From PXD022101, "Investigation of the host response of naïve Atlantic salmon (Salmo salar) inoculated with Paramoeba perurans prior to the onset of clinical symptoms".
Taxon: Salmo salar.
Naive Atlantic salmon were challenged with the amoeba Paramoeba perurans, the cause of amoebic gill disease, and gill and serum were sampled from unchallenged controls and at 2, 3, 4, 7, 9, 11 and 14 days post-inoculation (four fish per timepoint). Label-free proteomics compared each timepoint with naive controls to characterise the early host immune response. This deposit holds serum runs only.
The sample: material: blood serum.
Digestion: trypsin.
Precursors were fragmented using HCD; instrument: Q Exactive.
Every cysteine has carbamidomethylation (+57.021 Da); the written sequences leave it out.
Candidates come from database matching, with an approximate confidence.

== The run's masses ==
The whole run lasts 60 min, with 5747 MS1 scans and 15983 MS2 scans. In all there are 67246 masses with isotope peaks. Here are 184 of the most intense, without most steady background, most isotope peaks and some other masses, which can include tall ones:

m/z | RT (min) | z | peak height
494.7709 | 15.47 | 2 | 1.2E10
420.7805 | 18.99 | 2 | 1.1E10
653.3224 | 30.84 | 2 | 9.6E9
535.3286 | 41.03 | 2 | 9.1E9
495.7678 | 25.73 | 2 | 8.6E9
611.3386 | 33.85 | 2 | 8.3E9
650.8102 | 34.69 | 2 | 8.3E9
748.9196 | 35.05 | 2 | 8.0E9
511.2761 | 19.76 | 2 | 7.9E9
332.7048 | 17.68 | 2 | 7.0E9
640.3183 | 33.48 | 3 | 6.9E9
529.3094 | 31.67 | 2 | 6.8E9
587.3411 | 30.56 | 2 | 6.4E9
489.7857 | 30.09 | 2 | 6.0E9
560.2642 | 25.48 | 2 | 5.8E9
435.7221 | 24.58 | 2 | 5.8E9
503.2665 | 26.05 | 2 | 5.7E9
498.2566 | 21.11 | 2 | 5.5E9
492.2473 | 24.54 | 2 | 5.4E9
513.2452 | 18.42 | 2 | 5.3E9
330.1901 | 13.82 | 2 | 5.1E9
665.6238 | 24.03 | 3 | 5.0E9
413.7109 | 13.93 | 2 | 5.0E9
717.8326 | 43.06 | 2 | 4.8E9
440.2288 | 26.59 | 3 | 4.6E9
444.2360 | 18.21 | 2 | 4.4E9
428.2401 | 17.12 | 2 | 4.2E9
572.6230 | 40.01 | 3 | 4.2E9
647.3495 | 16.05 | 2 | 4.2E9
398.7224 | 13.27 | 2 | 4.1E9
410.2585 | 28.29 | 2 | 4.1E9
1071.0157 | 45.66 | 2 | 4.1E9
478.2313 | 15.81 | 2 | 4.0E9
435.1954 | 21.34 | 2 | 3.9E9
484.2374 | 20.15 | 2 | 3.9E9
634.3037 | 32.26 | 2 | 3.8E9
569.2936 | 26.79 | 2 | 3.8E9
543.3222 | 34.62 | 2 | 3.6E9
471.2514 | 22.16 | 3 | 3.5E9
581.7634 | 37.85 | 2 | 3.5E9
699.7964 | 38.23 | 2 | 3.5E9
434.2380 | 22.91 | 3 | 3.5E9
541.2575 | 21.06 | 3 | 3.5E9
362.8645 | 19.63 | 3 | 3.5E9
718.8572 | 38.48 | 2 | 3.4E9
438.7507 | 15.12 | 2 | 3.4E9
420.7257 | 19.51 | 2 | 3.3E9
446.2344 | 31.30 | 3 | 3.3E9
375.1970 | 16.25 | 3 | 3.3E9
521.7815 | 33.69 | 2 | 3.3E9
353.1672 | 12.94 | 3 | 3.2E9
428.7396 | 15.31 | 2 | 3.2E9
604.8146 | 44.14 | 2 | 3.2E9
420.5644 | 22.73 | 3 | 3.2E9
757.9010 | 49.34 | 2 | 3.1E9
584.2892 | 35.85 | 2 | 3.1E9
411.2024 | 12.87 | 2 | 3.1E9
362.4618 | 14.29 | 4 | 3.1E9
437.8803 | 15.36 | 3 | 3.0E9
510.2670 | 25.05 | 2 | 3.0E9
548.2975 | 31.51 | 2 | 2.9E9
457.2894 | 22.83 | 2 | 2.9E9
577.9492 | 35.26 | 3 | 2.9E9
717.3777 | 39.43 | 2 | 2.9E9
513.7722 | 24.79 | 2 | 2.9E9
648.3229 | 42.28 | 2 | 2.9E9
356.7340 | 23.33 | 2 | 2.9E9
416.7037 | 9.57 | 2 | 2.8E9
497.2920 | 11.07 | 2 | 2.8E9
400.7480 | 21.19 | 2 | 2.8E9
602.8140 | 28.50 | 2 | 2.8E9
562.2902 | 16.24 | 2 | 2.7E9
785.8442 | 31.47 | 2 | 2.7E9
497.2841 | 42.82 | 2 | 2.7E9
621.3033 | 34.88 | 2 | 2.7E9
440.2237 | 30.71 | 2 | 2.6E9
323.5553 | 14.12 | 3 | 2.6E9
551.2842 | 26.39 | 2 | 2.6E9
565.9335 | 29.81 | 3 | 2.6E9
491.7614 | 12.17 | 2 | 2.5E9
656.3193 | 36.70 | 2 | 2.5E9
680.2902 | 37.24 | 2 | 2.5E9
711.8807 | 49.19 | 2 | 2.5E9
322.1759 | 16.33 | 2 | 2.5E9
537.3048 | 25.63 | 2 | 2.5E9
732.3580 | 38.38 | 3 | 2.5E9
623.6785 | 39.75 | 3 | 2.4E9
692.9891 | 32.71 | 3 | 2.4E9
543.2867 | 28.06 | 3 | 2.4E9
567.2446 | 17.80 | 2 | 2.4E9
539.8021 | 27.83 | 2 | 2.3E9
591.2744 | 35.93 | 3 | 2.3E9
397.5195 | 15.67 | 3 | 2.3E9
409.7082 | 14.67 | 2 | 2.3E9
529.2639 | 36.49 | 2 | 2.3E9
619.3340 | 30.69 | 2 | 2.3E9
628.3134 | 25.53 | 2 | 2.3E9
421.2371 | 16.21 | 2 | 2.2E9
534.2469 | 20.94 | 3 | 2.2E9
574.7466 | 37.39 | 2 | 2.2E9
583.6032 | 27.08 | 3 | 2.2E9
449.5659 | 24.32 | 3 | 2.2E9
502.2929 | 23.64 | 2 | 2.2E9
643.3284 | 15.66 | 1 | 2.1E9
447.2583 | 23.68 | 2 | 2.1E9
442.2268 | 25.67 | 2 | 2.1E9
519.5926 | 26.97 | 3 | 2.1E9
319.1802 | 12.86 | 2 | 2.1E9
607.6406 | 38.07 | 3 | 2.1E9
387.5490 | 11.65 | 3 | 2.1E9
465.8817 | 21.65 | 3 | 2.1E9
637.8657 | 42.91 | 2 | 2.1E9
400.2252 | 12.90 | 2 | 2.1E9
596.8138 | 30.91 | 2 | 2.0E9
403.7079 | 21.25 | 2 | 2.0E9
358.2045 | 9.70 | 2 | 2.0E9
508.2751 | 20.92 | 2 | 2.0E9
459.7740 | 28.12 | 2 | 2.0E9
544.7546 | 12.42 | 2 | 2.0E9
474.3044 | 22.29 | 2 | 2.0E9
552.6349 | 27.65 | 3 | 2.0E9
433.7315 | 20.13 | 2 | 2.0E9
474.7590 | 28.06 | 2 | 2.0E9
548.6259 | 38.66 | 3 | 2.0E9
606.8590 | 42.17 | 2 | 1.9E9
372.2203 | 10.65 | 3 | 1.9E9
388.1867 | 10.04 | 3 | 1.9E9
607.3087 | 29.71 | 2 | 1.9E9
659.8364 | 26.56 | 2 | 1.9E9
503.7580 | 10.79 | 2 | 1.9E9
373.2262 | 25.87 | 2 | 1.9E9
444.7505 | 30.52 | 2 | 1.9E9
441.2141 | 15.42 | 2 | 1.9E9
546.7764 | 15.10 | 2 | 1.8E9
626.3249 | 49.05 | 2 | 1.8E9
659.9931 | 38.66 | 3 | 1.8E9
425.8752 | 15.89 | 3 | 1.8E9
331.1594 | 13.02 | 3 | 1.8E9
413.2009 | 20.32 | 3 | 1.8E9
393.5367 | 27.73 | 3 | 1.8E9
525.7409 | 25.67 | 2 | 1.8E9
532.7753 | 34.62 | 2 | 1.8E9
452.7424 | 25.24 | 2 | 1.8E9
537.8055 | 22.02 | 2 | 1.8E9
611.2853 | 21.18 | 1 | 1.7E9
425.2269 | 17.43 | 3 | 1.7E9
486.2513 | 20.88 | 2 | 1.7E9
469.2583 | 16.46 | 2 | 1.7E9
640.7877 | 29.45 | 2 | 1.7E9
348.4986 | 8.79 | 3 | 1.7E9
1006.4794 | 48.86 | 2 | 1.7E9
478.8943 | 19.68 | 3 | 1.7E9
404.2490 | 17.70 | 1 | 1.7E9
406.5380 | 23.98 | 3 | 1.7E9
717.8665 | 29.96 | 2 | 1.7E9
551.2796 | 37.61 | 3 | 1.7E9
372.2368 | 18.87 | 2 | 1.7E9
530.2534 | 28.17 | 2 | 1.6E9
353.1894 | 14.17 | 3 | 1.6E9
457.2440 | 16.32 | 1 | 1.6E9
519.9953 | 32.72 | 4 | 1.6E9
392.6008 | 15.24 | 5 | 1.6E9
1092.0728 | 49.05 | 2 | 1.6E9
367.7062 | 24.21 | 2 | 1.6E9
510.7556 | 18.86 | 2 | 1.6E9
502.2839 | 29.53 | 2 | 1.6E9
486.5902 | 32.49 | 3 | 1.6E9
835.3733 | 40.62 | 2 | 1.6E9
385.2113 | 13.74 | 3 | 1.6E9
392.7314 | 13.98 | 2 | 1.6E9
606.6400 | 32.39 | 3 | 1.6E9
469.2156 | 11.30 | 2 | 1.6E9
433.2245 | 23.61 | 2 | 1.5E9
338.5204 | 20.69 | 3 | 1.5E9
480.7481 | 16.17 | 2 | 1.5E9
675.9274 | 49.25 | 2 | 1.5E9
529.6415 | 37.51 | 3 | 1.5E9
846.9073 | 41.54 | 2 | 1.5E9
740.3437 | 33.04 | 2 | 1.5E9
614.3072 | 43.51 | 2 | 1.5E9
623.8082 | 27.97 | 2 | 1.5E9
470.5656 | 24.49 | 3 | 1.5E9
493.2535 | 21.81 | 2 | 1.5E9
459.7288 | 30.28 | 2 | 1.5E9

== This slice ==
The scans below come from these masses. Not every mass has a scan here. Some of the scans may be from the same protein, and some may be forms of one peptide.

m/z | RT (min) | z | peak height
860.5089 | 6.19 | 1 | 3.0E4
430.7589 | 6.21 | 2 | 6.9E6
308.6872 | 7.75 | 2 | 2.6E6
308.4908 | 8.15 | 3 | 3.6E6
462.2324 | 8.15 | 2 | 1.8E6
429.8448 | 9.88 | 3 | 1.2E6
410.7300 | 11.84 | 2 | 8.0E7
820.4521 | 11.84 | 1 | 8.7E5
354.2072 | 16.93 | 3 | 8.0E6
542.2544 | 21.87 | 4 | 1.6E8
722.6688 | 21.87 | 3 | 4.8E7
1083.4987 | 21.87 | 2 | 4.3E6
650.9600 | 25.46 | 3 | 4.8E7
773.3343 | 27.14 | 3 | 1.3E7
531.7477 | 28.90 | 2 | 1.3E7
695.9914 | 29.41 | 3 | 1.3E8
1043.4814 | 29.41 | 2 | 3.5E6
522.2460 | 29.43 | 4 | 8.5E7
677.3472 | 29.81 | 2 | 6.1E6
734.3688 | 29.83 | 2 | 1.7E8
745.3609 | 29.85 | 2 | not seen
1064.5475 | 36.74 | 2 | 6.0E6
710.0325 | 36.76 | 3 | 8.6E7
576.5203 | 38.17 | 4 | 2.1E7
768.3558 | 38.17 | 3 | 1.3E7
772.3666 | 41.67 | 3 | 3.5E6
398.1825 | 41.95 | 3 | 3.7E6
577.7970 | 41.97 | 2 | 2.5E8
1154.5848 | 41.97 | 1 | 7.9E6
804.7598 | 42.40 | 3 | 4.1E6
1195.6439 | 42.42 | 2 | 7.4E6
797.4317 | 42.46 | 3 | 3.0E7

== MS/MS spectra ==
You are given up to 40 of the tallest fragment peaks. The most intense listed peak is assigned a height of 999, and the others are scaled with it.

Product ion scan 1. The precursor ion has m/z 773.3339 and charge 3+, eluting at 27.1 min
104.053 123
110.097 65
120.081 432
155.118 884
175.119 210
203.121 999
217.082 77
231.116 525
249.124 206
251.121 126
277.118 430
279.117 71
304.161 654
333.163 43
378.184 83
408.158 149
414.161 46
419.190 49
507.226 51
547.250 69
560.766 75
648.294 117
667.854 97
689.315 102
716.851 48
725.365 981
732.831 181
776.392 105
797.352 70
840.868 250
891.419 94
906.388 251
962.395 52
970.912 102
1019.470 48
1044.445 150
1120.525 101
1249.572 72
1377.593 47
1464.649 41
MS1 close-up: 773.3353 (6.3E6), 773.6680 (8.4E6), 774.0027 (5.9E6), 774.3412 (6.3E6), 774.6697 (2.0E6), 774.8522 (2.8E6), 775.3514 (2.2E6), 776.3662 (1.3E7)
Call: VMFEMSESGAETQDKTQDER
Assignment confidence: confident
Annotation:
104.053 123 imm. M
110.097 65 ?
120.081 432 imm. F
155.118 884 ?
175.119 210 y1
203.121 999 a2
217.082 77 SE internal
231.116 525 b2
249.124 206 FE-CO internal
251.121 126 MF-CO internal
277.118 430 FE internal
279.117 71 MF internal
304.161 654 y2
333.163 43 ?
378.184 83 b3
408.158 149 MFE internal
414.161 46 ?
419.190 49 y3
507.226 51 b4
547.250 69 y4
560.766 75 y9²⁺
648.294 117 y5
667.854 97 ?
689.315 102 y12²⁺
716.851 48 ?
725.365 981 ?
732.831 181 y13²⁺
776.392 105 y6
797.352 70 y14²⁺
840.868 250 y15²⁺
891.419 94 y7
906.388 251 y16²⁺
962.395 52 y17-NH3²⁺
970.912 102 y17²⁺
1019.470 48 y8
1044.445 150 y18²⁺
1120.525 101 y9
1249.572 72 y10
1377.593 47 ?
1464.649 41 y13

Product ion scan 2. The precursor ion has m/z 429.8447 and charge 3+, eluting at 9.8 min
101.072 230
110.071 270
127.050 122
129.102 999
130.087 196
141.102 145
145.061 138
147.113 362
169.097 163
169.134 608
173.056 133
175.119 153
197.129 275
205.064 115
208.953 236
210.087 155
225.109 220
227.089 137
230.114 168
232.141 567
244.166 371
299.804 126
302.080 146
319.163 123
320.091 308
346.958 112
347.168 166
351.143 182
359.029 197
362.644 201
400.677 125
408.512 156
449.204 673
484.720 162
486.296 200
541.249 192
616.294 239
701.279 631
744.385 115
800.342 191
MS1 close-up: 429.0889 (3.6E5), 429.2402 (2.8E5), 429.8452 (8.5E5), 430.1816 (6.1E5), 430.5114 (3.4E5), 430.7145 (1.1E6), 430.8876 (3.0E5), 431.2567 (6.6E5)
Call: DGM[Oxidation]APVCGHDGR
Assignment confidence: confident
Annotation:
101.072 230 ?
110.071 270 imm. H
127.050 122 ?
129.102 999 ?
130.087 196 ?
141.102 145 AP-CO internal
145.061 138 a2
147.113 362 ?
169.097 163 AP internal
169.134 608 PV-CO internal
173.056 133 b2
175.119 153 y1
197.129 275 PV internal
205.064 115 GM[Oxidation] internal
208.953 236 ?
210.087 155 ?
225.109 220 ?
227.089 137 ?
230.114 168 ?
232.141 567 y2
244.166 371 ?
299.804 126 ?
302.080 146 b3-H2O
319.163 123 ?
320.091 308 b3
346.958 112 ?
347.168 166 y3
351.143 182 y6²⁺
359.029 197 ?
362.644 201 ?
400.677 125 y7²⁺
408.512 156 precursor-CH4SO³⁺
449.204 673 y8²⁺
484.720 162 y9²⁺
486.296 200 ?
541.249 192 y5
616.294 239 ?
701.279 631 y6
744.385 115 ?
800.342 191 y7

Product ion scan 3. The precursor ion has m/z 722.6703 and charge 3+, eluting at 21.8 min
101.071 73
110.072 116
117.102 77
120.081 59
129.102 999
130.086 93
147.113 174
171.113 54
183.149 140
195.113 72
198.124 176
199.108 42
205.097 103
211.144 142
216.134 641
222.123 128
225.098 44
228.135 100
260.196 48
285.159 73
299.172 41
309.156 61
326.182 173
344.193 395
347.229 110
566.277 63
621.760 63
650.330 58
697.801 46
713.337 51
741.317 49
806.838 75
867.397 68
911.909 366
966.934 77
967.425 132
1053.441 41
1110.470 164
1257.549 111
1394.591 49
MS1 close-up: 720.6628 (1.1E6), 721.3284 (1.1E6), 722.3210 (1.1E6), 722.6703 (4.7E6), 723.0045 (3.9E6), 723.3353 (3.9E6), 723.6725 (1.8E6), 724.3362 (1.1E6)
Call: SKQPIMSHFGGEGCSTDSIK
Assignment confidence: confident
Annotation:
101.071 73 imm. Q
110.072 116 imm. H
117.102 77 ?
120.081 59 imm. F
129.102 999 y1-H2O
130.086 93 y1-NH3
147.113 174 y1
171.113 54 ?
183.149 140 PI-CO internal
195.113 72 ?
198.124 176 b2-H2O
199.108 42 b2-NH3
205.097 103 FG internal
211.144 142 PI internal
216.134 641 b2
222.123 128 ?
225.098 44 SH internal
228.135 100 ?
260.196 48 y2
285.159 73 ?
299.172 41 ?
309.156 61 ?
326.182 173 b3-H2O
344.193 395 b3
347.229 110 y3
566.277 63 PIMSH internal
621.760 63 ?
650.330 58 y6
697.801 46 y13²⁺
713.337 51 ?
741.317 49 y14²⁺
806.838 75 y15²⁺
867.397 68 y8
911.909 366 y17²⁺
966.934 77 y18-H2O²⁺
967.425 132 y18-NH3²⁺
1053.441 41 y10
1110.470 164 y11
1257.549 111 y12
1394.591 49 y13

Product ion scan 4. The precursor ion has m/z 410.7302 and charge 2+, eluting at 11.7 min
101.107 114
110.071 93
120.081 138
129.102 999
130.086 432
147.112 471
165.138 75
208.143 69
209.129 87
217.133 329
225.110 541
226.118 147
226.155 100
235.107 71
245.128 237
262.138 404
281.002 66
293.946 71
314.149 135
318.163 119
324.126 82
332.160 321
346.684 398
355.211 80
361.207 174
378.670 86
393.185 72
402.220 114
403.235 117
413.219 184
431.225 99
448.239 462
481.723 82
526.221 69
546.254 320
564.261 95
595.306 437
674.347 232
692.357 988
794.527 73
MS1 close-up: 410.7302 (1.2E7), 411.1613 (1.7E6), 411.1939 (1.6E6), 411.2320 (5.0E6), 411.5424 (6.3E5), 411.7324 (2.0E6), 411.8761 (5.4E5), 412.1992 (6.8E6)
Call: KPFSVDK
Assignment confidence: confident
Annotation:
101.107 114 a1
110.071 93 ?
120.081 138 imm. F
129.102 999 y1-H2O
130.086 432 y1-NH3
147.112 471 y1
165.138 75 ?
208.143 69 b2-H2O
209.129 87 b2-NH3
217.133 329 PF-CO internal
225.110 541 ?
226.118 147 ?
226.155 100 b2
235.107 71 FS internal
245.128 237 PF internal
262.138 404 y2
281.002 66 ?
293.946 71 ?
314.149 135 PFS-H2O internal
318.163 119 ?
324.126 82 ?
332.160 321 PFS internal
346.684 398 y6²⁺
355.211 80 b3-H2O
361.207 174 y3
378.670 86 ?
393.185 72 ?
402.220 114 precursor-NH3²⁺
403.235 117 ?
413.219 184 ?
431.225 99 PFSV internal
448.239 462 y4
481.723 82 ?
526.221 69 ?
546.254 320 PFSVD internal
564.261 95 ?
595.306 437 y5
674.347 232 b6
692.357 988 y6
794.527 73 ?

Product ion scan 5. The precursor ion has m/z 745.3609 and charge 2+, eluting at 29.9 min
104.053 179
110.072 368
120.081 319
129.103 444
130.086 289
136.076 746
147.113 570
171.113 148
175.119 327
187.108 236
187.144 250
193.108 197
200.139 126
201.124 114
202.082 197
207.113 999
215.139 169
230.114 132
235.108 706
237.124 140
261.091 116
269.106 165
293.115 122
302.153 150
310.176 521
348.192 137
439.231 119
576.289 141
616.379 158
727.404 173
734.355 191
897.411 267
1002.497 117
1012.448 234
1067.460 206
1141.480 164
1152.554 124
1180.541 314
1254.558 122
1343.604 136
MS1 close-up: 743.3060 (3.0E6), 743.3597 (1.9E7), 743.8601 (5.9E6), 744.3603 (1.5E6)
Call: not identified

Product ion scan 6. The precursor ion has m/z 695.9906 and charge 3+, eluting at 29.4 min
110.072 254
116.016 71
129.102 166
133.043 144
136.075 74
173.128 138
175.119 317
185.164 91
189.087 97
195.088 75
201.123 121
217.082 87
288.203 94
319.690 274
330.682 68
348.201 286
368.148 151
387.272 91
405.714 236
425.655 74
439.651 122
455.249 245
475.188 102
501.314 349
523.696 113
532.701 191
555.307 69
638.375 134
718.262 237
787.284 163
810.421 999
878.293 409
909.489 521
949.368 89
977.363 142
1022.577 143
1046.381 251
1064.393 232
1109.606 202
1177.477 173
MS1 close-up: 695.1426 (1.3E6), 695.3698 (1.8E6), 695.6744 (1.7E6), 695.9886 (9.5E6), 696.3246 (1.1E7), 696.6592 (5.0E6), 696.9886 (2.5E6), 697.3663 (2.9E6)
Call: DTDRDDCVSLVDGHNVLR
Assignment confidence: confident
Annotation:
110.072 254 imm. H
116.016 71 ?
129.102 166 ?
133.043 144 imm. C(cam)
136.075 74 ?
173.128 138 SL-CO internal
175.119 317 y1
185.164 91 ?
189.087 97 a2
195.088 75 GH internal
201.123 121 SL internal
217.082 87 b2
288.203 94 y2
319.690 274 y5²⁺
330.682 68 ?
348.201 286 y6²⁺
368.148 151 ?
387.272 91 y3
405.714 236 y7²⁺
425.655 74 ?
439.651 122 b7²⁺
455.249 245 y8²⁺
475.188 102 ?
501.314 349 y4
523.696 113 b9-H2O²⁺
532.701 191 b9²⁺
555.307 69 y10²⁺
638.375 134 y5
718.262 237 b6
787.284 163 ?
810.421 999 y7
878.293 409 b7
909.489 521 y8
949.368 89 a8
977.363 142 b8
1022.577 143 y9
1046.381 251 b9-H2O
1064.393 232 b9
1109.606 202 y10
1177.477 173 b10

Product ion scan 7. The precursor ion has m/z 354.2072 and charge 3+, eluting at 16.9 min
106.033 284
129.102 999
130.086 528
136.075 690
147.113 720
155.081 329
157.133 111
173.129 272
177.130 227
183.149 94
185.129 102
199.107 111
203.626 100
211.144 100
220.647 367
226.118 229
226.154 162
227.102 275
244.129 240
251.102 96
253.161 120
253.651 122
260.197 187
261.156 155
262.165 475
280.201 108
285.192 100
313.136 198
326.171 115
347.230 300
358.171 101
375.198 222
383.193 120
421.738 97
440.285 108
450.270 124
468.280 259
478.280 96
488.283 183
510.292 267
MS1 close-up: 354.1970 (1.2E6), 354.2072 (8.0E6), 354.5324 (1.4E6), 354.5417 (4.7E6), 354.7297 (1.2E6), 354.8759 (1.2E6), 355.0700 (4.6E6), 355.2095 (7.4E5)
Call: PKPEVYSIK
Assignment confidence: confident
Annotation:
106.033 284 ?
129.102 999 y1-H2O
130.086 528 y1-NH3
136.075 690 imm. Y
147.113 720 y1
155.081 329 ?
157.133 111 ?
173.129 272 ?
177.130 227 ?
183.149 94 ?
185.129 102 ?
199.107 111 ?
203.626 100 ?
211.144 100 ?
220.647 367 ?
226.118 229 ?
226.154 162 b2
227.102 275 ?
244.129 240 ?
251.102 96 ?
253.161 120 ?
253.651 122 ?
260.197 187 y2
261.156 155 ?
262.165 475 ?
280.201 108 ?
285.192 100 ?
313.136 198 ?
326.171 115 PEV internal
347.230 300 y3
358.171 101 ?
375.198 222 ?
383.193 120 ?
421.738 97 ?
440.285 108 ?
450.270 124 ?
468.280 259 ?
478.280 96 ?
488.283 183 ?
510.292 267 y4

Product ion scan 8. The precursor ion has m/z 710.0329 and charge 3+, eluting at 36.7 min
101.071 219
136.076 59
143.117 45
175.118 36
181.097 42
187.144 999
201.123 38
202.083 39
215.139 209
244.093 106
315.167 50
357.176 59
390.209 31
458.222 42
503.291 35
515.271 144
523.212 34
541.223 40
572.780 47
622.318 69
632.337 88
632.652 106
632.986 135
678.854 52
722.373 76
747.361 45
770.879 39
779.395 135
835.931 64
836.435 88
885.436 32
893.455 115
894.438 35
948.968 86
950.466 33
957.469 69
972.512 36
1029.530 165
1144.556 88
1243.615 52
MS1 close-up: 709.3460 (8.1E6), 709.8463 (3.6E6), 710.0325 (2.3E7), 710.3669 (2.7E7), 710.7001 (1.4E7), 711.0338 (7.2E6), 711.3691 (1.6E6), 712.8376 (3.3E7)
Call: TLQDINSLVDGPKDEINTR
Assignment confidence: confident
Annotation:
101.071 219 imm. Q
136.076 59 ?
143.117 45 ?
175.118 36 y1
181.097 42 ?
187.144 999 a2
201.123 38 SL internal
202.083 39 NS internal
215.139 209 b2
244.093 106 QD internal
315.167 50 INS internal
357.176 59 LQD internal
390.209 31 y3
458.222 42 b4
503.291 35 y4
515.271 144 y9²⁺
523.212 34 ?
541.223 40 ?
572.780 47 y10²⁺
622.318 69 y11²⁺
632.337 88 y5
632.652 106 ?
632.986 135 ?
678.854 52 y12²⁺
722.373 76 y13²⁺
747.361 45 y6
770.879 39 y14-NH3²⁺
779.395 135 y14²⁺
835.931 64 y15²⁺
836.435 88 y15²⁺+i
885.436 32 ?
893.455 115 y16²⁺
894.438 35 ?
948.968 86 y17-NH3²⁺
950.466 33 ?
957.469 69 y17²⁺
972.512 36 y8
1029.530 165 y9
1144.556 88 y10
1243.615 52 y11

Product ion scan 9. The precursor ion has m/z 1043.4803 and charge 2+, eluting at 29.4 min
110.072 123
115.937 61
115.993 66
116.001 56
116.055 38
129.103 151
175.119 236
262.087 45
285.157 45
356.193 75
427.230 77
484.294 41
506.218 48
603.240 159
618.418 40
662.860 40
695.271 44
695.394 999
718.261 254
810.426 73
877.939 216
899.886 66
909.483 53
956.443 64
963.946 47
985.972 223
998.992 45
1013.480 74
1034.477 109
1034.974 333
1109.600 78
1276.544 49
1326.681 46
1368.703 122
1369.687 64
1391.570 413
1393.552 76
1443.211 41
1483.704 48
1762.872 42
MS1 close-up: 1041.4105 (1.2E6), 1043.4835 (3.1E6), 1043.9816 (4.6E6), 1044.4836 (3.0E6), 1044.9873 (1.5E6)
Same neutral mass as scan 6, at another charge and at about the same time. Shared peaks include scan 6's b6, y1, y7, y8 and y10.
Call: DTDRDDCVSLVDGHNVLR
Assignment confidence: confident
Annotation:
110.072 123 imm. H
115.937 61 ?
115.993 66 ?
116.001 56 ?
116.055 38 ?
129.103 151 ?
175.119 236 y1
262.087 45 ?
285.157 45 ?
356.193 75 ?
427.230 77 ?
484.294 41 y4-NH3
506.218 48 ?
603.240 159 b5
618.418 40 ?
662.860 40 ?
695.271 44 ?
695.394 999 y6
718.261 254 b6
810.426 73 y7
877.939 216 y15²⁺
899.886 66 b16²⁺
909.483 53 y8
956.443 64 b17²⁺
963.946 47 ?
985.972 223 y17²⁺
998.992 45 ?
1013.480 74 ?
1034.477 109 precursor-H2O²⁺
1034.974 333 precursor-NH3²⁺
1109.600 78 y10
1276.544 49 b11
1326.681 46 ?
1368.703 122 y12
1369.687 64 ?
1391.570 413 b12
1393.552 76 ?
1443.211 41 ?
1483.704 48 y13
1762.872 42 ?

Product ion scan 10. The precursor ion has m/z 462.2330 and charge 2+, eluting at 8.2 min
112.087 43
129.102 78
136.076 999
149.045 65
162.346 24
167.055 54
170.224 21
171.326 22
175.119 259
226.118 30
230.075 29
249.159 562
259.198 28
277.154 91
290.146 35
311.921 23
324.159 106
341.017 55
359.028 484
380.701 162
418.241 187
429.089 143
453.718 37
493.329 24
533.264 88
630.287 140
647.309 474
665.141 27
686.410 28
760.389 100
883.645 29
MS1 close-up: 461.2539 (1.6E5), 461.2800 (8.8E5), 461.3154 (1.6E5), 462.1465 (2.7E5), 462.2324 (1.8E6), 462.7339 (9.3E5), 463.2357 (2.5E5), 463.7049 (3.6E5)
Call: YLNDKDR
Assignment confidence: confident
Annotation:
112.087 43 imm. R-NH3
129.102 78 ?
136.076 999 imm. Y
149.045 65 ?
162.346 24 ?
167.055 54 ?
170.224 21 ?
171.326 22 ?
175.119 259 y1
226.118 30 ?
230.075 29 ND internal
249.159 562 a2
259.198 28 ?
277.154 91 b2
290.146 35 y2
311.921 23 ?
324.159 106 y5²⁺
341.017 55 ?
359.028 484 ?
380.701 162 y6²⁺
418.241 187 y3
429.089 143 ?
453.718 37 precursor-NH3²⁺
493.329 24 ?
533.264 88 y4
630.287 140 y5-NH3
647.309 474 y5
665.141 27 ?
686.410 28 ?
760.389 100 y6
883.645 29 ?

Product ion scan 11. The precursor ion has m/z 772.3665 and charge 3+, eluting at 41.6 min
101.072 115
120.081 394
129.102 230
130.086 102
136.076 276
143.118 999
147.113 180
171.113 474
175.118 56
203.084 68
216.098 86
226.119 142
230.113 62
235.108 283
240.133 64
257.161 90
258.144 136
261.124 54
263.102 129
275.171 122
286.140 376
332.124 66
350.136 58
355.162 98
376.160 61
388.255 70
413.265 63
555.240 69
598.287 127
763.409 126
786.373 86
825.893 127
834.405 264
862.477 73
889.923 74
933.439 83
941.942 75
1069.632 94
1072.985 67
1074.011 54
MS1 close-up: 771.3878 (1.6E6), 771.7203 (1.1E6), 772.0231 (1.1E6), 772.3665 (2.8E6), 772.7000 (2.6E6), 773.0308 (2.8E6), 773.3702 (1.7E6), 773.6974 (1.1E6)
Call: AVDFSQPQEAETQVNNFIQK with a sodium ion in place of a proton (+21.982 Da) (unlocalised)
Assignment confidence: tentative
Annotation:
101.072 115 imm. Q
120.081 394 imm. F
129.102 230 y1-H2O
130.086 102 y1-NH3
136.076 276 ?
143.118 999 a2
147.113 180 y1
171.113 474 b2
175.118 56 ?
203.084 68 ?
216.098 86 SQ internal
226.119 142 QP internal
230.113 62 TQ internal
235.108 283 FS internal
240.133 64 ?
257.161 90 y2-H2O
258.144 136 a3
261.124 54 ?
263.102 129 DF internal
275.171 122 y2
286.140 376 b3
332.124 66 DFS-H2O internal
350.136 58 DFS internal
355.162 98 ?
376.160 61 NNF internal
388.255 70 y3
413.265 63 ?
555.240 69 ?
598.287 127 ?
763.409 126 y6
786.373 86 ?
825.893 127 y14-NH3²⁺
834.405 264 y14²⁺
862.477 73 y7
889.923 74 y15-NH3²⁺
933.439 83 y16-NH3²⁺
941.942 75 y16²⁺
1069.632 94 ?
1072.985 67 ?
1074.011 54 ?

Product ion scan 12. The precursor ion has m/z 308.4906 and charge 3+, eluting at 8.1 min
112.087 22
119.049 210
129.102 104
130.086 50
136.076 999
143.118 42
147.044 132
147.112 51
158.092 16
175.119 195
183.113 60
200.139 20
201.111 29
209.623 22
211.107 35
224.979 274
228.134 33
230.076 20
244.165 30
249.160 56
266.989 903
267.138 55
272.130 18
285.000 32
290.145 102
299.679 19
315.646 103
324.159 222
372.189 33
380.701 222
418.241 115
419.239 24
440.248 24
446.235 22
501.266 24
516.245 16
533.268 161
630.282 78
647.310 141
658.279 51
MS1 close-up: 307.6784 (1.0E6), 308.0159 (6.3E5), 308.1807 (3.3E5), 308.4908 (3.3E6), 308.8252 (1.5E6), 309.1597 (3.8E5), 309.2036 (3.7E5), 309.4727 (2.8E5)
The same neutral mass as scan 10, at another charge and at about the same time. Recurring here: that scan's y1, y2, y3, y4, y5, y5²⁺ and y6²⁺.
Call: YLNDKDR
Assignment confidence: confident
Annotation:
112.087 22 imm. R-NH3
119.049 210 ?
129.102 104 ?
130.086 50 ?
136.076 999 imm. Y
143.118 42 ?
147.044 132 ?
147.112 51 ?
158.092 16 y1-NH3
175.119 195 y1
183.113 60 ?
200.139 20 LN-CO internal
201.111 29 y3-NH3²⁺
209.623 22 y3²⁺
211.107 35 ?
224.979 274 ?
228.134 33 LN internal
230.076 20 ND internal
244.165 30 ?
249.160 56 a2
266.989 903 ?
267.138 55 y4²⁺
272.130 18 ?
285.000 32 ?
290.145 102 y2
299.679 19 ?
315.646 103 y5-NH3²⁺
324.159 222 y5²⁺
372.189 33 y6-NH3²⁺
380.701 222 y6²⁺
418.241 115 y3
419.239 24 ?
440.248 24 ?
446.235 22 ?
501.266 24 ?
516.245 16 y4-NH3
533.268 161 y4
630.282 78 y5-NH3
647.310 141 y5
658.279 51 ?

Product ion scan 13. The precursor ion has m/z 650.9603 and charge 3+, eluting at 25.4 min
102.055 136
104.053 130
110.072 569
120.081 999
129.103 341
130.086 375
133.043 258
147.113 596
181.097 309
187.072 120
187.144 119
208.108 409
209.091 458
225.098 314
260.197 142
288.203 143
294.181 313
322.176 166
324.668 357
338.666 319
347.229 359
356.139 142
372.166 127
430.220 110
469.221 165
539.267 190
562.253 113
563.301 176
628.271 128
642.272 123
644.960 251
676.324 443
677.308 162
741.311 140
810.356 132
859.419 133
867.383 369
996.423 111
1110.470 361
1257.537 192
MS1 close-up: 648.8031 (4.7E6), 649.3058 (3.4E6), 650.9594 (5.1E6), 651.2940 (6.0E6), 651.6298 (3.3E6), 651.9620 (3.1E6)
Relative to scan 3, this peptide measures about 215.13 Da lighter. Shared peaks include scan 3's y1, y2, y3, y8, y11, y12 and y14²⁺.
Call: QPIMSHFGGEGCSTDSIK
Assignment confidence: confident
Annotation:
102.055 136 imm. E
104.053 130 imm. M
110.072 569 imm. H
120.081 999 imm. F
129.103 341 y1-H2O
130.086 375 y1-NH3
133.043 258 imm. C(cam)
147.113 596 y1
181.097 309 ?
187.072 120 GE internal
187.144 119 ?
208.108 409 b2-H2O
209.091 458 b2-NH3
225.098 314 SH internal
260.197 142 y2
288.203 143 ?
294.181 313 ?
322.176 166 b3-NH3
324.668 357 ?
338.666 319 b6-H2O²⁺
347.229 359 y3
356.139 142 MSH internal
372.166 127 SHF internal
430.220 110 ?
469.221 165 b9-H2O²⁺
539.267 190 b5-H2O
562.253 113 b11-H2O²⁺
563.301 176 y5
628.271 128 ?
642.272 123 b12-H2O²⁺
644.960 251 precursor-H2O³⁺
676.324 443 b6-H2O
677.308 162 b6-NH3
741.311 140 y14²⁺
810.356 132 y7
859.419 133 ?
867.383 369 y8
996.423 111 y9
1110.470 361 y11
1257.537 192 y12

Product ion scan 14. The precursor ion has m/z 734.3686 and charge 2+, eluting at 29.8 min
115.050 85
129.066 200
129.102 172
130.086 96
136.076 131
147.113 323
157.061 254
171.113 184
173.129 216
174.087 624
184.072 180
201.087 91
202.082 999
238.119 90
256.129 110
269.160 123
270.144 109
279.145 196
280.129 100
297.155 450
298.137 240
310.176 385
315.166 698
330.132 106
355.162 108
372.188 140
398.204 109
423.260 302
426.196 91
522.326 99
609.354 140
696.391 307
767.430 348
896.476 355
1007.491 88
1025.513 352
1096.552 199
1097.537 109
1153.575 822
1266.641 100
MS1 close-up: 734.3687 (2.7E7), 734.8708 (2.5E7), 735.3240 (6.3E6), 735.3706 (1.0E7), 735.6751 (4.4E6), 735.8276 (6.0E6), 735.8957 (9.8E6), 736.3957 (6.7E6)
Call: NSLGAEEASSVLYK
Assignment confidence: confident
Annotation:
115.050 85 ?
129.066 200 GA internal
129.102 172 y1-H2O
130.086 96 y1-NH3
136.076 131 imm. Y
147.113 323 y1
157.061 254 ?
171.113 184 LG internal
173.129 216 ?
174.087 624 a2
184.072 180 b2-H2O
201.087 91 AE internal
202.082 999 b2
238.119 90 ?
256.129 110 ?
269.160 123 ?
270.144 109 ?
279.145 196 ?
280.129 100 ?
297.155 450 b3-H2O
298.137 240 b3-NH3
310.176 385 y2
315.166 698 b3
330.132 106 AEE internal
355.162 108 b4-NH3
372.188 140 b4
398.204 109 ?
423.260 302 y3
426.196 91 b5-NH3
522.326 99 y4
609.354 140 y5
696.391 307 y6
767.430 348 y7
896.476 355 y8
1007.491 88 ?
1025.513 352 y9
1096.552 199 y10
1097.537 109 ?
1153.575 822 y11
1266.641 100 ?

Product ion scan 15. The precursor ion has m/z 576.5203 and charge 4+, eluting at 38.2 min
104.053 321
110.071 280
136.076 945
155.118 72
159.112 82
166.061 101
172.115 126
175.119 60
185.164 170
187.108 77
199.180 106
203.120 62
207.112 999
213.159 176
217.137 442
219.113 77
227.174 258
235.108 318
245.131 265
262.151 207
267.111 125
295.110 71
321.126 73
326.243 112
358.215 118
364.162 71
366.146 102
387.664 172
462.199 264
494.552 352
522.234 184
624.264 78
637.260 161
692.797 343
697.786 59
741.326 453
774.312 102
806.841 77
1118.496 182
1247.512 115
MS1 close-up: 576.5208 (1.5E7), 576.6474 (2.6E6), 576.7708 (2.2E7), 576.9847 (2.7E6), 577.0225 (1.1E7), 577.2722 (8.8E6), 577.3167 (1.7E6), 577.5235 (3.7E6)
Call: AYMLLVMPHEGSSLHDMESR
Assignment confidence: confident
Annotation:
104.053 321 imm. M
110.071 280 imm. H
136.076 945 imm. Y
155.118 72 ?
159.112 82 ?
166.061 101 ?
172.115 126 ?
175.119 60 y1
185.164 170 LV-CO internal
187.108 77 ?
199.180 106 LL-CO internal
203.120 62 ?
207.112 999 a2
213.159 176 LV internal
217.137 442 ML-CO internal
219.113 77 ?
227.174 258 LL internal
235.108 318 b2
245.131 265 ML internal
262.151 207 y2
267.111 125 HE internal
295.110 71 YM internal
321.126 73 ?
326.243 112 LLV internal
358.215 118 MLL internal
364.162 71 PHE internal
366.146 102 b3
387.664 172 y6²⁺
462.199 264 y12³⁺
494.552 352 y13³⁺
522.234 184 y4
624.264 78 y11²⁺
637.260 161 y5
692.797 343 y12²⁺
697.786 59 ?
741.326 453 y13²⁺
774.312 102 y6
806.841 77 y14²⁺
1118.496 182 y10
1247.512 115 y11

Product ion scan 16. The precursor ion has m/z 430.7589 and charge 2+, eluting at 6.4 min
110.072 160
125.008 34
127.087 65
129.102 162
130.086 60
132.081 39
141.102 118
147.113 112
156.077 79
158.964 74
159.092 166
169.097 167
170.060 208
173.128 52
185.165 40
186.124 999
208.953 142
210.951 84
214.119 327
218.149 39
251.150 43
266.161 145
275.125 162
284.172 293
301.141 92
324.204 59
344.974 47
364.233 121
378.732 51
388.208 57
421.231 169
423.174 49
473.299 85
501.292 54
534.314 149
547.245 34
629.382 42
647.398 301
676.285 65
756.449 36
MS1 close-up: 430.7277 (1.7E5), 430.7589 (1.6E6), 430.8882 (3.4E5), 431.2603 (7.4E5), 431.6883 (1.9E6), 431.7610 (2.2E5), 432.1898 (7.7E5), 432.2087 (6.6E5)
Call: NVIIHHK
Assignment confidence: confident
Annotation:
110.072 160 imm. H
125.008 34 ?
127.087 65 ?
129.102 162 y1-H2O
130.086 60 y1-NH3
132.081 39 ?
141.102 118 ?
147.113 112 y1
156.077 79 ?
158.964 74 ?
159.092 166 ?
169.097 167 ?
170.060 208 ?
173.128 52 ?
185.165 40 ?
186.124 999 a2
208.953 142 ?
210.951 84 ?
214.119 327 b2
218.149 39 ?
251.150 43 IH internal
266.161 145 y2-H2O
275.125 162 HH internal
284.172 293 y2
301.141 92 ?
324.204 59 y5²⁺
344.974 47 ?
364.233 121 IIH internal
378.732 51 ?
388.208 57 IHH internal
421.231 169 y3
423.174 49 ?
473.299 85 ?
501.292 54 IIHH internal
534.314 149 y4
547.245 34 ?
629.382 42 ?
647.398 301 y5
676.285 65 ?
756.449 36 ?

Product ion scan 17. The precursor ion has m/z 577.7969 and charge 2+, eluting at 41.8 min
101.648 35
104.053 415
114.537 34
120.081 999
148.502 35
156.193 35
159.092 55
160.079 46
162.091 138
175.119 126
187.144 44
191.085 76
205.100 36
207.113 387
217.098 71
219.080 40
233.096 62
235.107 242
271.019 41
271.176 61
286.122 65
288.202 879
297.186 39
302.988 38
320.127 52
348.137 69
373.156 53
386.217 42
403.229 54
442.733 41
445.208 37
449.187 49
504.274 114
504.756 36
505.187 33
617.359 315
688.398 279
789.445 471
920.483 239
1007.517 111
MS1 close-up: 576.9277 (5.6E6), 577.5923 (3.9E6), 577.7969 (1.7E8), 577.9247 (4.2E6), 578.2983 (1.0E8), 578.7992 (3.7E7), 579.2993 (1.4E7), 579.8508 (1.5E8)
Call: FSMTALTDLR
Assignment confidence: confident
Annotation:
101.648 35 ?
104.053 415 imm. M
114.537 34 ?
120.081 999 imm. F
148.502 35 ?
156.193 35 ?
159.092 55 ?
160.079 46 ?
162.091 138 ?
175.119 126 y1
187.144 44 ?
191.085 76 SM-CO internal
205.100 36 MT-CO internal
207.113 387 a2
217.098 71 b2-H2O
219.080 40 SM internal
233.096 62 MT internal
235.107 242 b2
271.019 41 ?
271.176 61 y2-NH3
286.122 65 ?
288.202 879 y2
297.186 39 ?
302.988 38 ?
320.127 52 SMT internal
348.137 69 b3-H2O
373.156 53 ?
386.217 42 y7-H2O²⁺
403.229 54 y3
442.733 41 ?
445.208 37 ?
449.187 49 b4-H2O
504.274 114 y4
504.756 36 ?
505.187 33 ?
617.359 315 y5
688.398 279 y6
789.445 471 y7
920.483 239 y8
1007.517 111 y9

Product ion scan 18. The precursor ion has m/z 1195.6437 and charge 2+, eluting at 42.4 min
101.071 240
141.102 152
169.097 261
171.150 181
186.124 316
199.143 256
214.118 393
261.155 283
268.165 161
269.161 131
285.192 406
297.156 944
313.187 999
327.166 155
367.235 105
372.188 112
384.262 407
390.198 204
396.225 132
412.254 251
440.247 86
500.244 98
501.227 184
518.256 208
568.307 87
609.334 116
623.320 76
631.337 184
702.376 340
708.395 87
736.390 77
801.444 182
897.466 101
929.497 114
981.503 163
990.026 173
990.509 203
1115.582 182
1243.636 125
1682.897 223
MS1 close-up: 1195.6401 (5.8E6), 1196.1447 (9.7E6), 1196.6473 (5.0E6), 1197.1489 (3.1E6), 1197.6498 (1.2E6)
Call: VVGGVPAQPTQIQWQVAIQEGGK
Assignment confidence: confident
Annotation:
101.071 240 imm. Q
141.102 152 PA-CO internal
169.097 261 PA internal
171.150 181 a2
186.124 316 y2-H2O
199.143 256 b2
214.118 393 VGG internal
261.155 283 y3
268.165 161 VPA internal
269.161 131 ?
285.192 406 a4
297.156 944 PAQ internal
313.187 999 b4
327.166 155 QPT internal
367.235 105 ?
372.188 112 y4-H2O
384.262 407 a5
390.198 204 y4
396.225 132 VPAQ internal
412.254 251 b5
440.247 86 PTQI internal
500.244 98 y5-H2O
501.227 184 y5-NH3
518.256 208 y5
568.307 87 PTQIQ internal
609.334 116 ?
623.320 76 ?
631.337 184 y6
702.376 340 y7
708.395 87 b8
736.390 77 ?
801.444 182 y8
897.466 101 y16-NH3²⁺
929.497 114 y9
981.503 163 y18-NH3²⁺
990.026 173 y18²⁺
990.509 203 ?
1115.582 182 y10
1243.636 125 y11
1682.897 223 y15

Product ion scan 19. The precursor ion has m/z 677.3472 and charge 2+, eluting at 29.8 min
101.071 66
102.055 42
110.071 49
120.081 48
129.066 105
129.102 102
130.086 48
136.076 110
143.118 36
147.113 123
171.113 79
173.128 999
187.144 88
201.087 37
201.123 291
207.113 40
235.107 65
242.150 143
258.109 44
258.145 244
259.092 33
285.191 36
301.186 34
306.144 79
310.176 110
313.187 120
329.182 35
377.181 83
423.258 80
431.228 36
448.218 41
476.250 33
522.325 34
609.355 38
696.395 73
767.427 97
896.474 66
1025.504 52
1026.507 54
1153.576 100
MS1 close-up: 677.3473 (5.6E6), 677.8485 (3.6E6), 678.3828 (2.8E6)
Relative to scan 14, the neutral mass is about 114.04 Da lighter. The two peak together, so the shorter may have broken off the longer in the ion source. Shared peaks include that scan's y3, y4, y5, y6, y7, y8, y9 and y11. Shifted by that mass: scan 14's b3 to 201.12 (b2 here), b4 to 258.15 (b3 here).
Call: SLGAEEASSVLYK
Assignment confidence: confident
Annotation:
101.071 66 GA-CO internal
102.055 42 imm. E
110.071 49 ?
120.081 48 ?
129.066 105 GA internal
129.102 102 y1-H2O
130.086 48 y1-NH3
136.076 110 imm. Y
143.118 36 LG-CO internal
147.113 123 y1
171.113 79 LG internal
173.128 999 a2
187.144 88 ?
201.087 37 AE internal
201.123 291 b2
207.113 40 ?
235.107 65 ?
242.150 143 LGA internal
258.109 44 GAE internal
258.145 244 b3
259.092 33 EE internal
285.191 36 ?
301.186 34 a4
306.144 79 ?
310.176 110 y2
313.187 120 ?
329.182 35 b4
377.181 83 ?
423.258 80 y3
431.228 36 ?
448.218 41 ?
476.250 33 ?
522.325 34 y4
609.355 38 y5
696.395 73 y6
767.427 97 y7
896.474 66 y8
1025.504 52 y9
1026.507 54 b11-H2O
1153.576 100 y11

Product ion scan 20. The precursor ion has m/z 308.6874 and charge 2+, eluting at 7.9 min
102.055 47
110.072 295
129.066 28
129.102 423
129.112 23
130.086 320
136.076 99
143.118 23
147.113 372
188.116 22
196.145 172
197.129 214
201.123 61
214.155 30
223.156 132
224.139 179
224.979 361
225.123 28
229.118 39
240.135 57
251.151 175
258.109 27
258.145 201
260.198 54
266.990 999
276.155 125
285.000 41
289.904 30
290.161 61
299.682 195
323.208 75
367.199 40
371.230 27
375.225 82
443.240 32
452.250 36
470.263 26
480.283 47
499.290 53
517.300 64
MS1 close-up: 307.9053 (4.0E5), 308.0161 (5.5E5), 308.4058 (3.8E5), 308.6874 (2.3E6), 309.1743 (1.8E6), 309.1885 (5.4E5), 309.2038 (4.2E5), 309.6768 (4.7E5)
Call: not identified

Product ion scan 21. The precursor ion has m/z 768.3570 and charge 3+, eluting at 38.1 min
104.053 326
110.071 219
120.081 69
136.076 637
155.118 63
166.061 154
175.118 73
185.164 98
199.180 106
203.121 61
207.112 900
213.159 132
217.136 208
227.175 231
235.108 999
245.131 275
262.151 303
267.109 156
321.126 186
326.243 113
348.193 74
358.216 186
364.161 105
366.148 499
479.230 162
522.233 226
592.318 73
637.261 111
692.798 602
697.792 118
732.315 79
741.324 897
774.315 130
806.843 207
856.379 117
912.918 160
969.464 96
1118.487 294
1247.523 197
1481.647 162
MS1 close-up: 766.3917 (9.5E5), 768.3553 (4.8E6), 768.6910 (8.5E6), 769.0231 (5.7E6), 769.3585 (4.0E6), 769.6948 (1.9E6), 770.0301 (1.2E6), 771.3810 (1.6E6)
The same neutral mass as scan 15, at another charge and at about the same time. The peaks in common include scan 15's y4, y5, y6, y10, y11, y12²⁺, y13²⁺ and y14²⁺.
Call: AYMLLVMPHEGSSLHDMESR
Assignment confidence: confident
Annotation:
104.053 326 imm. M
110.071 219 imm. H
120.081 69 ?
136.076 637 imm. Y
155.118 63 ?
166.061 154 ?
175.118 73 y1
185.164 98 LV-CO internal
199.180 106 LL-CO internal
203.121 61 ?
207.112 900 a2
213.159 132 LV internal
217.136 208 ML-CO internal
227.175 231 LL internal
235.108 999 b2
245.131 275 ML internal
262.151 303 y2
267.109 156 HE internal
321.126 186 ?
326.243 113 LLV internal
348.193 74 ?
358.216 186 MLL internal
364.161 105 PHE internal
366.148 499 b3
479.230 162 b4
522.233 226 y4
592.318 73 b5
637.261 111 y5
692.798 602 y12²⁺
697.792 118 ?
732.315 79 y13-H2O²⁺
741.324 897 y13²⁺
774.315 130 y6
806.843 207 y14²⁺
856.379 117 y15²⁺
912.918 160 y16²⁺
969.464 96 y17²⁺
1118.487 294 y10
1247.523 197 y11
1481.647 162 y13

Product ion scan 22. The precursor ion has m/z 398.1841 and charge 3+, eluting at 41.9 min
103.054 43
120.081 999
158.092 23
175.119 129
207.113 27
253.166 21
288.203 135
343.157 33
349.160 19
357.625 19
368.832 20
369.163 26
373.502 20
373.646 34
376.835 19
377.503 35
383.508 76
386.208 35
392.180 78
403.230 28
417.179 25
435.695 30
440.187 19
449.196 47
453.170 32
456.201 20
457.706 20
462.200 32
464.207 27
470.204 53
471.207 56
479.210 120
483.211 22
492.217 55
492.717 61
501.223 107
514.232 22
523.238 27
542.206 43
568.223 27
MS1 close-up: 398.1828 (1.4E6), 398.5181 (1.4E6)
Call: ARDQGDM[Oxidation]DLR
Assignment confidence: doubtful
Alternatives: FSMTALTDLR + a potassium ion in place of a proton (+37.956 Da) (site open) (doubtful)
Annotation (best match):
103.054 43 ?
120.081 999 ?
158.092 23 y1-NH3
175.119 129 y1
207.113 27 ?
253.166 21 ?
288.203 135 y2
343.157 33 ?
349.160 19 ?
357.625 19 ?
368.832 20 ?
369.163 26 ?
373.502 20 ?
373.646 34 ?
376.835 19 ?
377.503 35 ?
383.508 76 ?
386.208 35 y3-NH3
392.180 78 precursor-H2O³⁺
403.230 28 y3
417.179 25 y7-NH3²⁺
435.695 30 ?
440.187 19 ?
449.196 47 ?
453.170 32 b8²⁺
456.201 20 ?
457.706 20 ?
462.200 32 ?
464.207 27 ?
470.204 53 ?
471.207 56 ?
479.210 120 ?
483.211 22 ?
492.217 55 ?
492.717 61 ?
501.223 107 ?
514.232 22 ?
523.238 27 ?
542.206 43 ?
568.223 27 ?

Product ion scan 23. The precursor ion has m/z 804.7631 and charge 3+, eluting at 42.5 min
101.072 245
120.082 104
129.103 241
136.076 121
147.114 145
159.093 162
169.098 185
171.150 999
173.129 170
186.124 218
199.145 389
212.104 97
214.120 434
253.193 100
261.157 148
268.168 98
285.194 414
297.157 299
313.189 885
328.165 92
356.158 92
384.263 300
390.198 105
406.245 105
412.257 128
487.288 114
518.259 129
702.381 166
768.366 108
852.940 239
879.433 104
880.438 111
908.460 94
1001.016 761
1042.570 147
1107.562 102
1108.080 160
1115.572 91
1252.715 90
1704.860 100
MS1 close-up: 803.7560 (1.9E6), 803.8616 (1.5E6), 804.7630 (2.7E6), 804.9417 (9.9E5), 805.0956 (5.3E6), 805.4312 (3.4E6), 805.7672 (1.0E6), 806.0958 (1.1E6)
Call: unknown

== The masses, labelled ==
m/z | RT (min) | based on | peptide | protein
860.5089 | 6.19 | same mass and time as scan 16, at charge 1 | NVIIHHK | cfi
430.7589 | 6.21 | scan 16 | NVIIHHK | cfi
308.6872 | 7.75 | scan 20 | no label | -
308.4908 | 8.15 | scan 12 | YLNDKDR | ANGT
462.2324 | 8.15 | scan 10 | YLNDKDR | ANGT
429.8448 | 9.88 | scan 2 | DGM[Oxidation]APVCGHDGR | cfi
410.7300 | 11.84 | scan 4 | KPFSVDK | ANGT
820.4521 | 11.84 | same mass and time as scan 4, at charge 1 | KPFSVDK | ANGT
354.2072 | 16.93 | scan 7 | PKPEVYSIK | cfi
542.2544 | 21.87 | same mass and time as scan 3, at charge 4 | SKQPIMSHFGGEGCSTDSIK | cfi
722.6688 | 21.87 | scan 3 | SKQPIMSHFGGEGCSTDSIK | cfi
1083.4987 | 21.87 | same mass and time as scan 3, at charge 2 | SKQPIMSHFGGEGCSTDSIK | cfi
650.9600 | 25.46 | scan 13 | QPIMSHFGGEGCSTDSIK | cfi
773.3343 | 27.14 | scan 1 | VMFEMSESGAETQDKTQDER | ANGT
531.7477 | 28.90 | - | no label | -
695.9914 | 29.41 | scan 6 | DTDRDDCVSLVDGHNVLR | ANGT
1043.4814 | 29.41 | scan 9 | DTDRDDCVSLVDGHNVLR | ANGT
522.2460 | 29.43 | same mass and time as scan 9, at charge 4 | DTDRDDCVSLVDGHNVLR | ANGT
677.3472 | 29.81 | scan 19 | SLGAEEASSVLYK | cfi
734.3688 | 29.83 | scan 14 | NSLGAEEASSVLYK | cfi
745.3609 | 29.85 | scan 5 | no label | -
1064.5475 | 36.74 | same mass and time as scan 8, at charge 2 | TLQDINSLVDGPKDEINTR | ANGT
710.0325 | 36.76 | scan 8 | TLQDINSLVDGPKDEINTR | ANGT
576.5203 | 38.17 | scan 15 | AYMLLVMPHEGSSLHDMESR | ANGT
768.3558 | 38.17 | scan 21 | AYMLLVMPHEGSSLHDMESR | ANGT
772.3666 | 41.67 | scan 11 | AVDFSQPQEAETQVNNFIQK and a sodium ion in place of a proton (+21.982 Da), position not fixed by the fragments (only a guess) | ANGT, if the peptide is right
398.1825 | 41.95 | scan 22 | ARDQGDM[Oxidation]DLR (only a guess) | -
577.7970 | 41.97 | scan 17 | FSMTALTDLR | ANGT
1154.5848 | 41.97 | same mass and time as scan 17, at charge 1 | FSMTALTDLR | ANGT
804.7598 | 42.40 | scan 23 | no label | -
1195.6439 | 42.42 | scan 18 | VVGGVPAQPTQIQWQVAIQEGGK | cfi
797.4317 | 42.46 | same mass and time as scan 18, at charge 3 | VVGGVPAQPTQIQWQVAIQEGGK | cfi

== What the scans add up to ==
- Scans 1, 4, 6, 8, 9, 10, 12, 15, 17 and 21: 7 peptides of Angiotensinogen (ANGT, B5X4A7). These scans cover residues 144-180, 295-301, 314-333, 358-367, 395-401 and 406-425 of its 459 residues. Scan 11 may belong here too.
- Scans 2, 3, 7, 13, 14, 16, 18 and 19: 8 peptides of LOW QUALITY PROTEIN: complement factor I (cfi, A0ABM3EF61). These scans cover residues 147-158, 173-192, 247-260, 445-467, 489-497 and 517-523 of its 687 residues.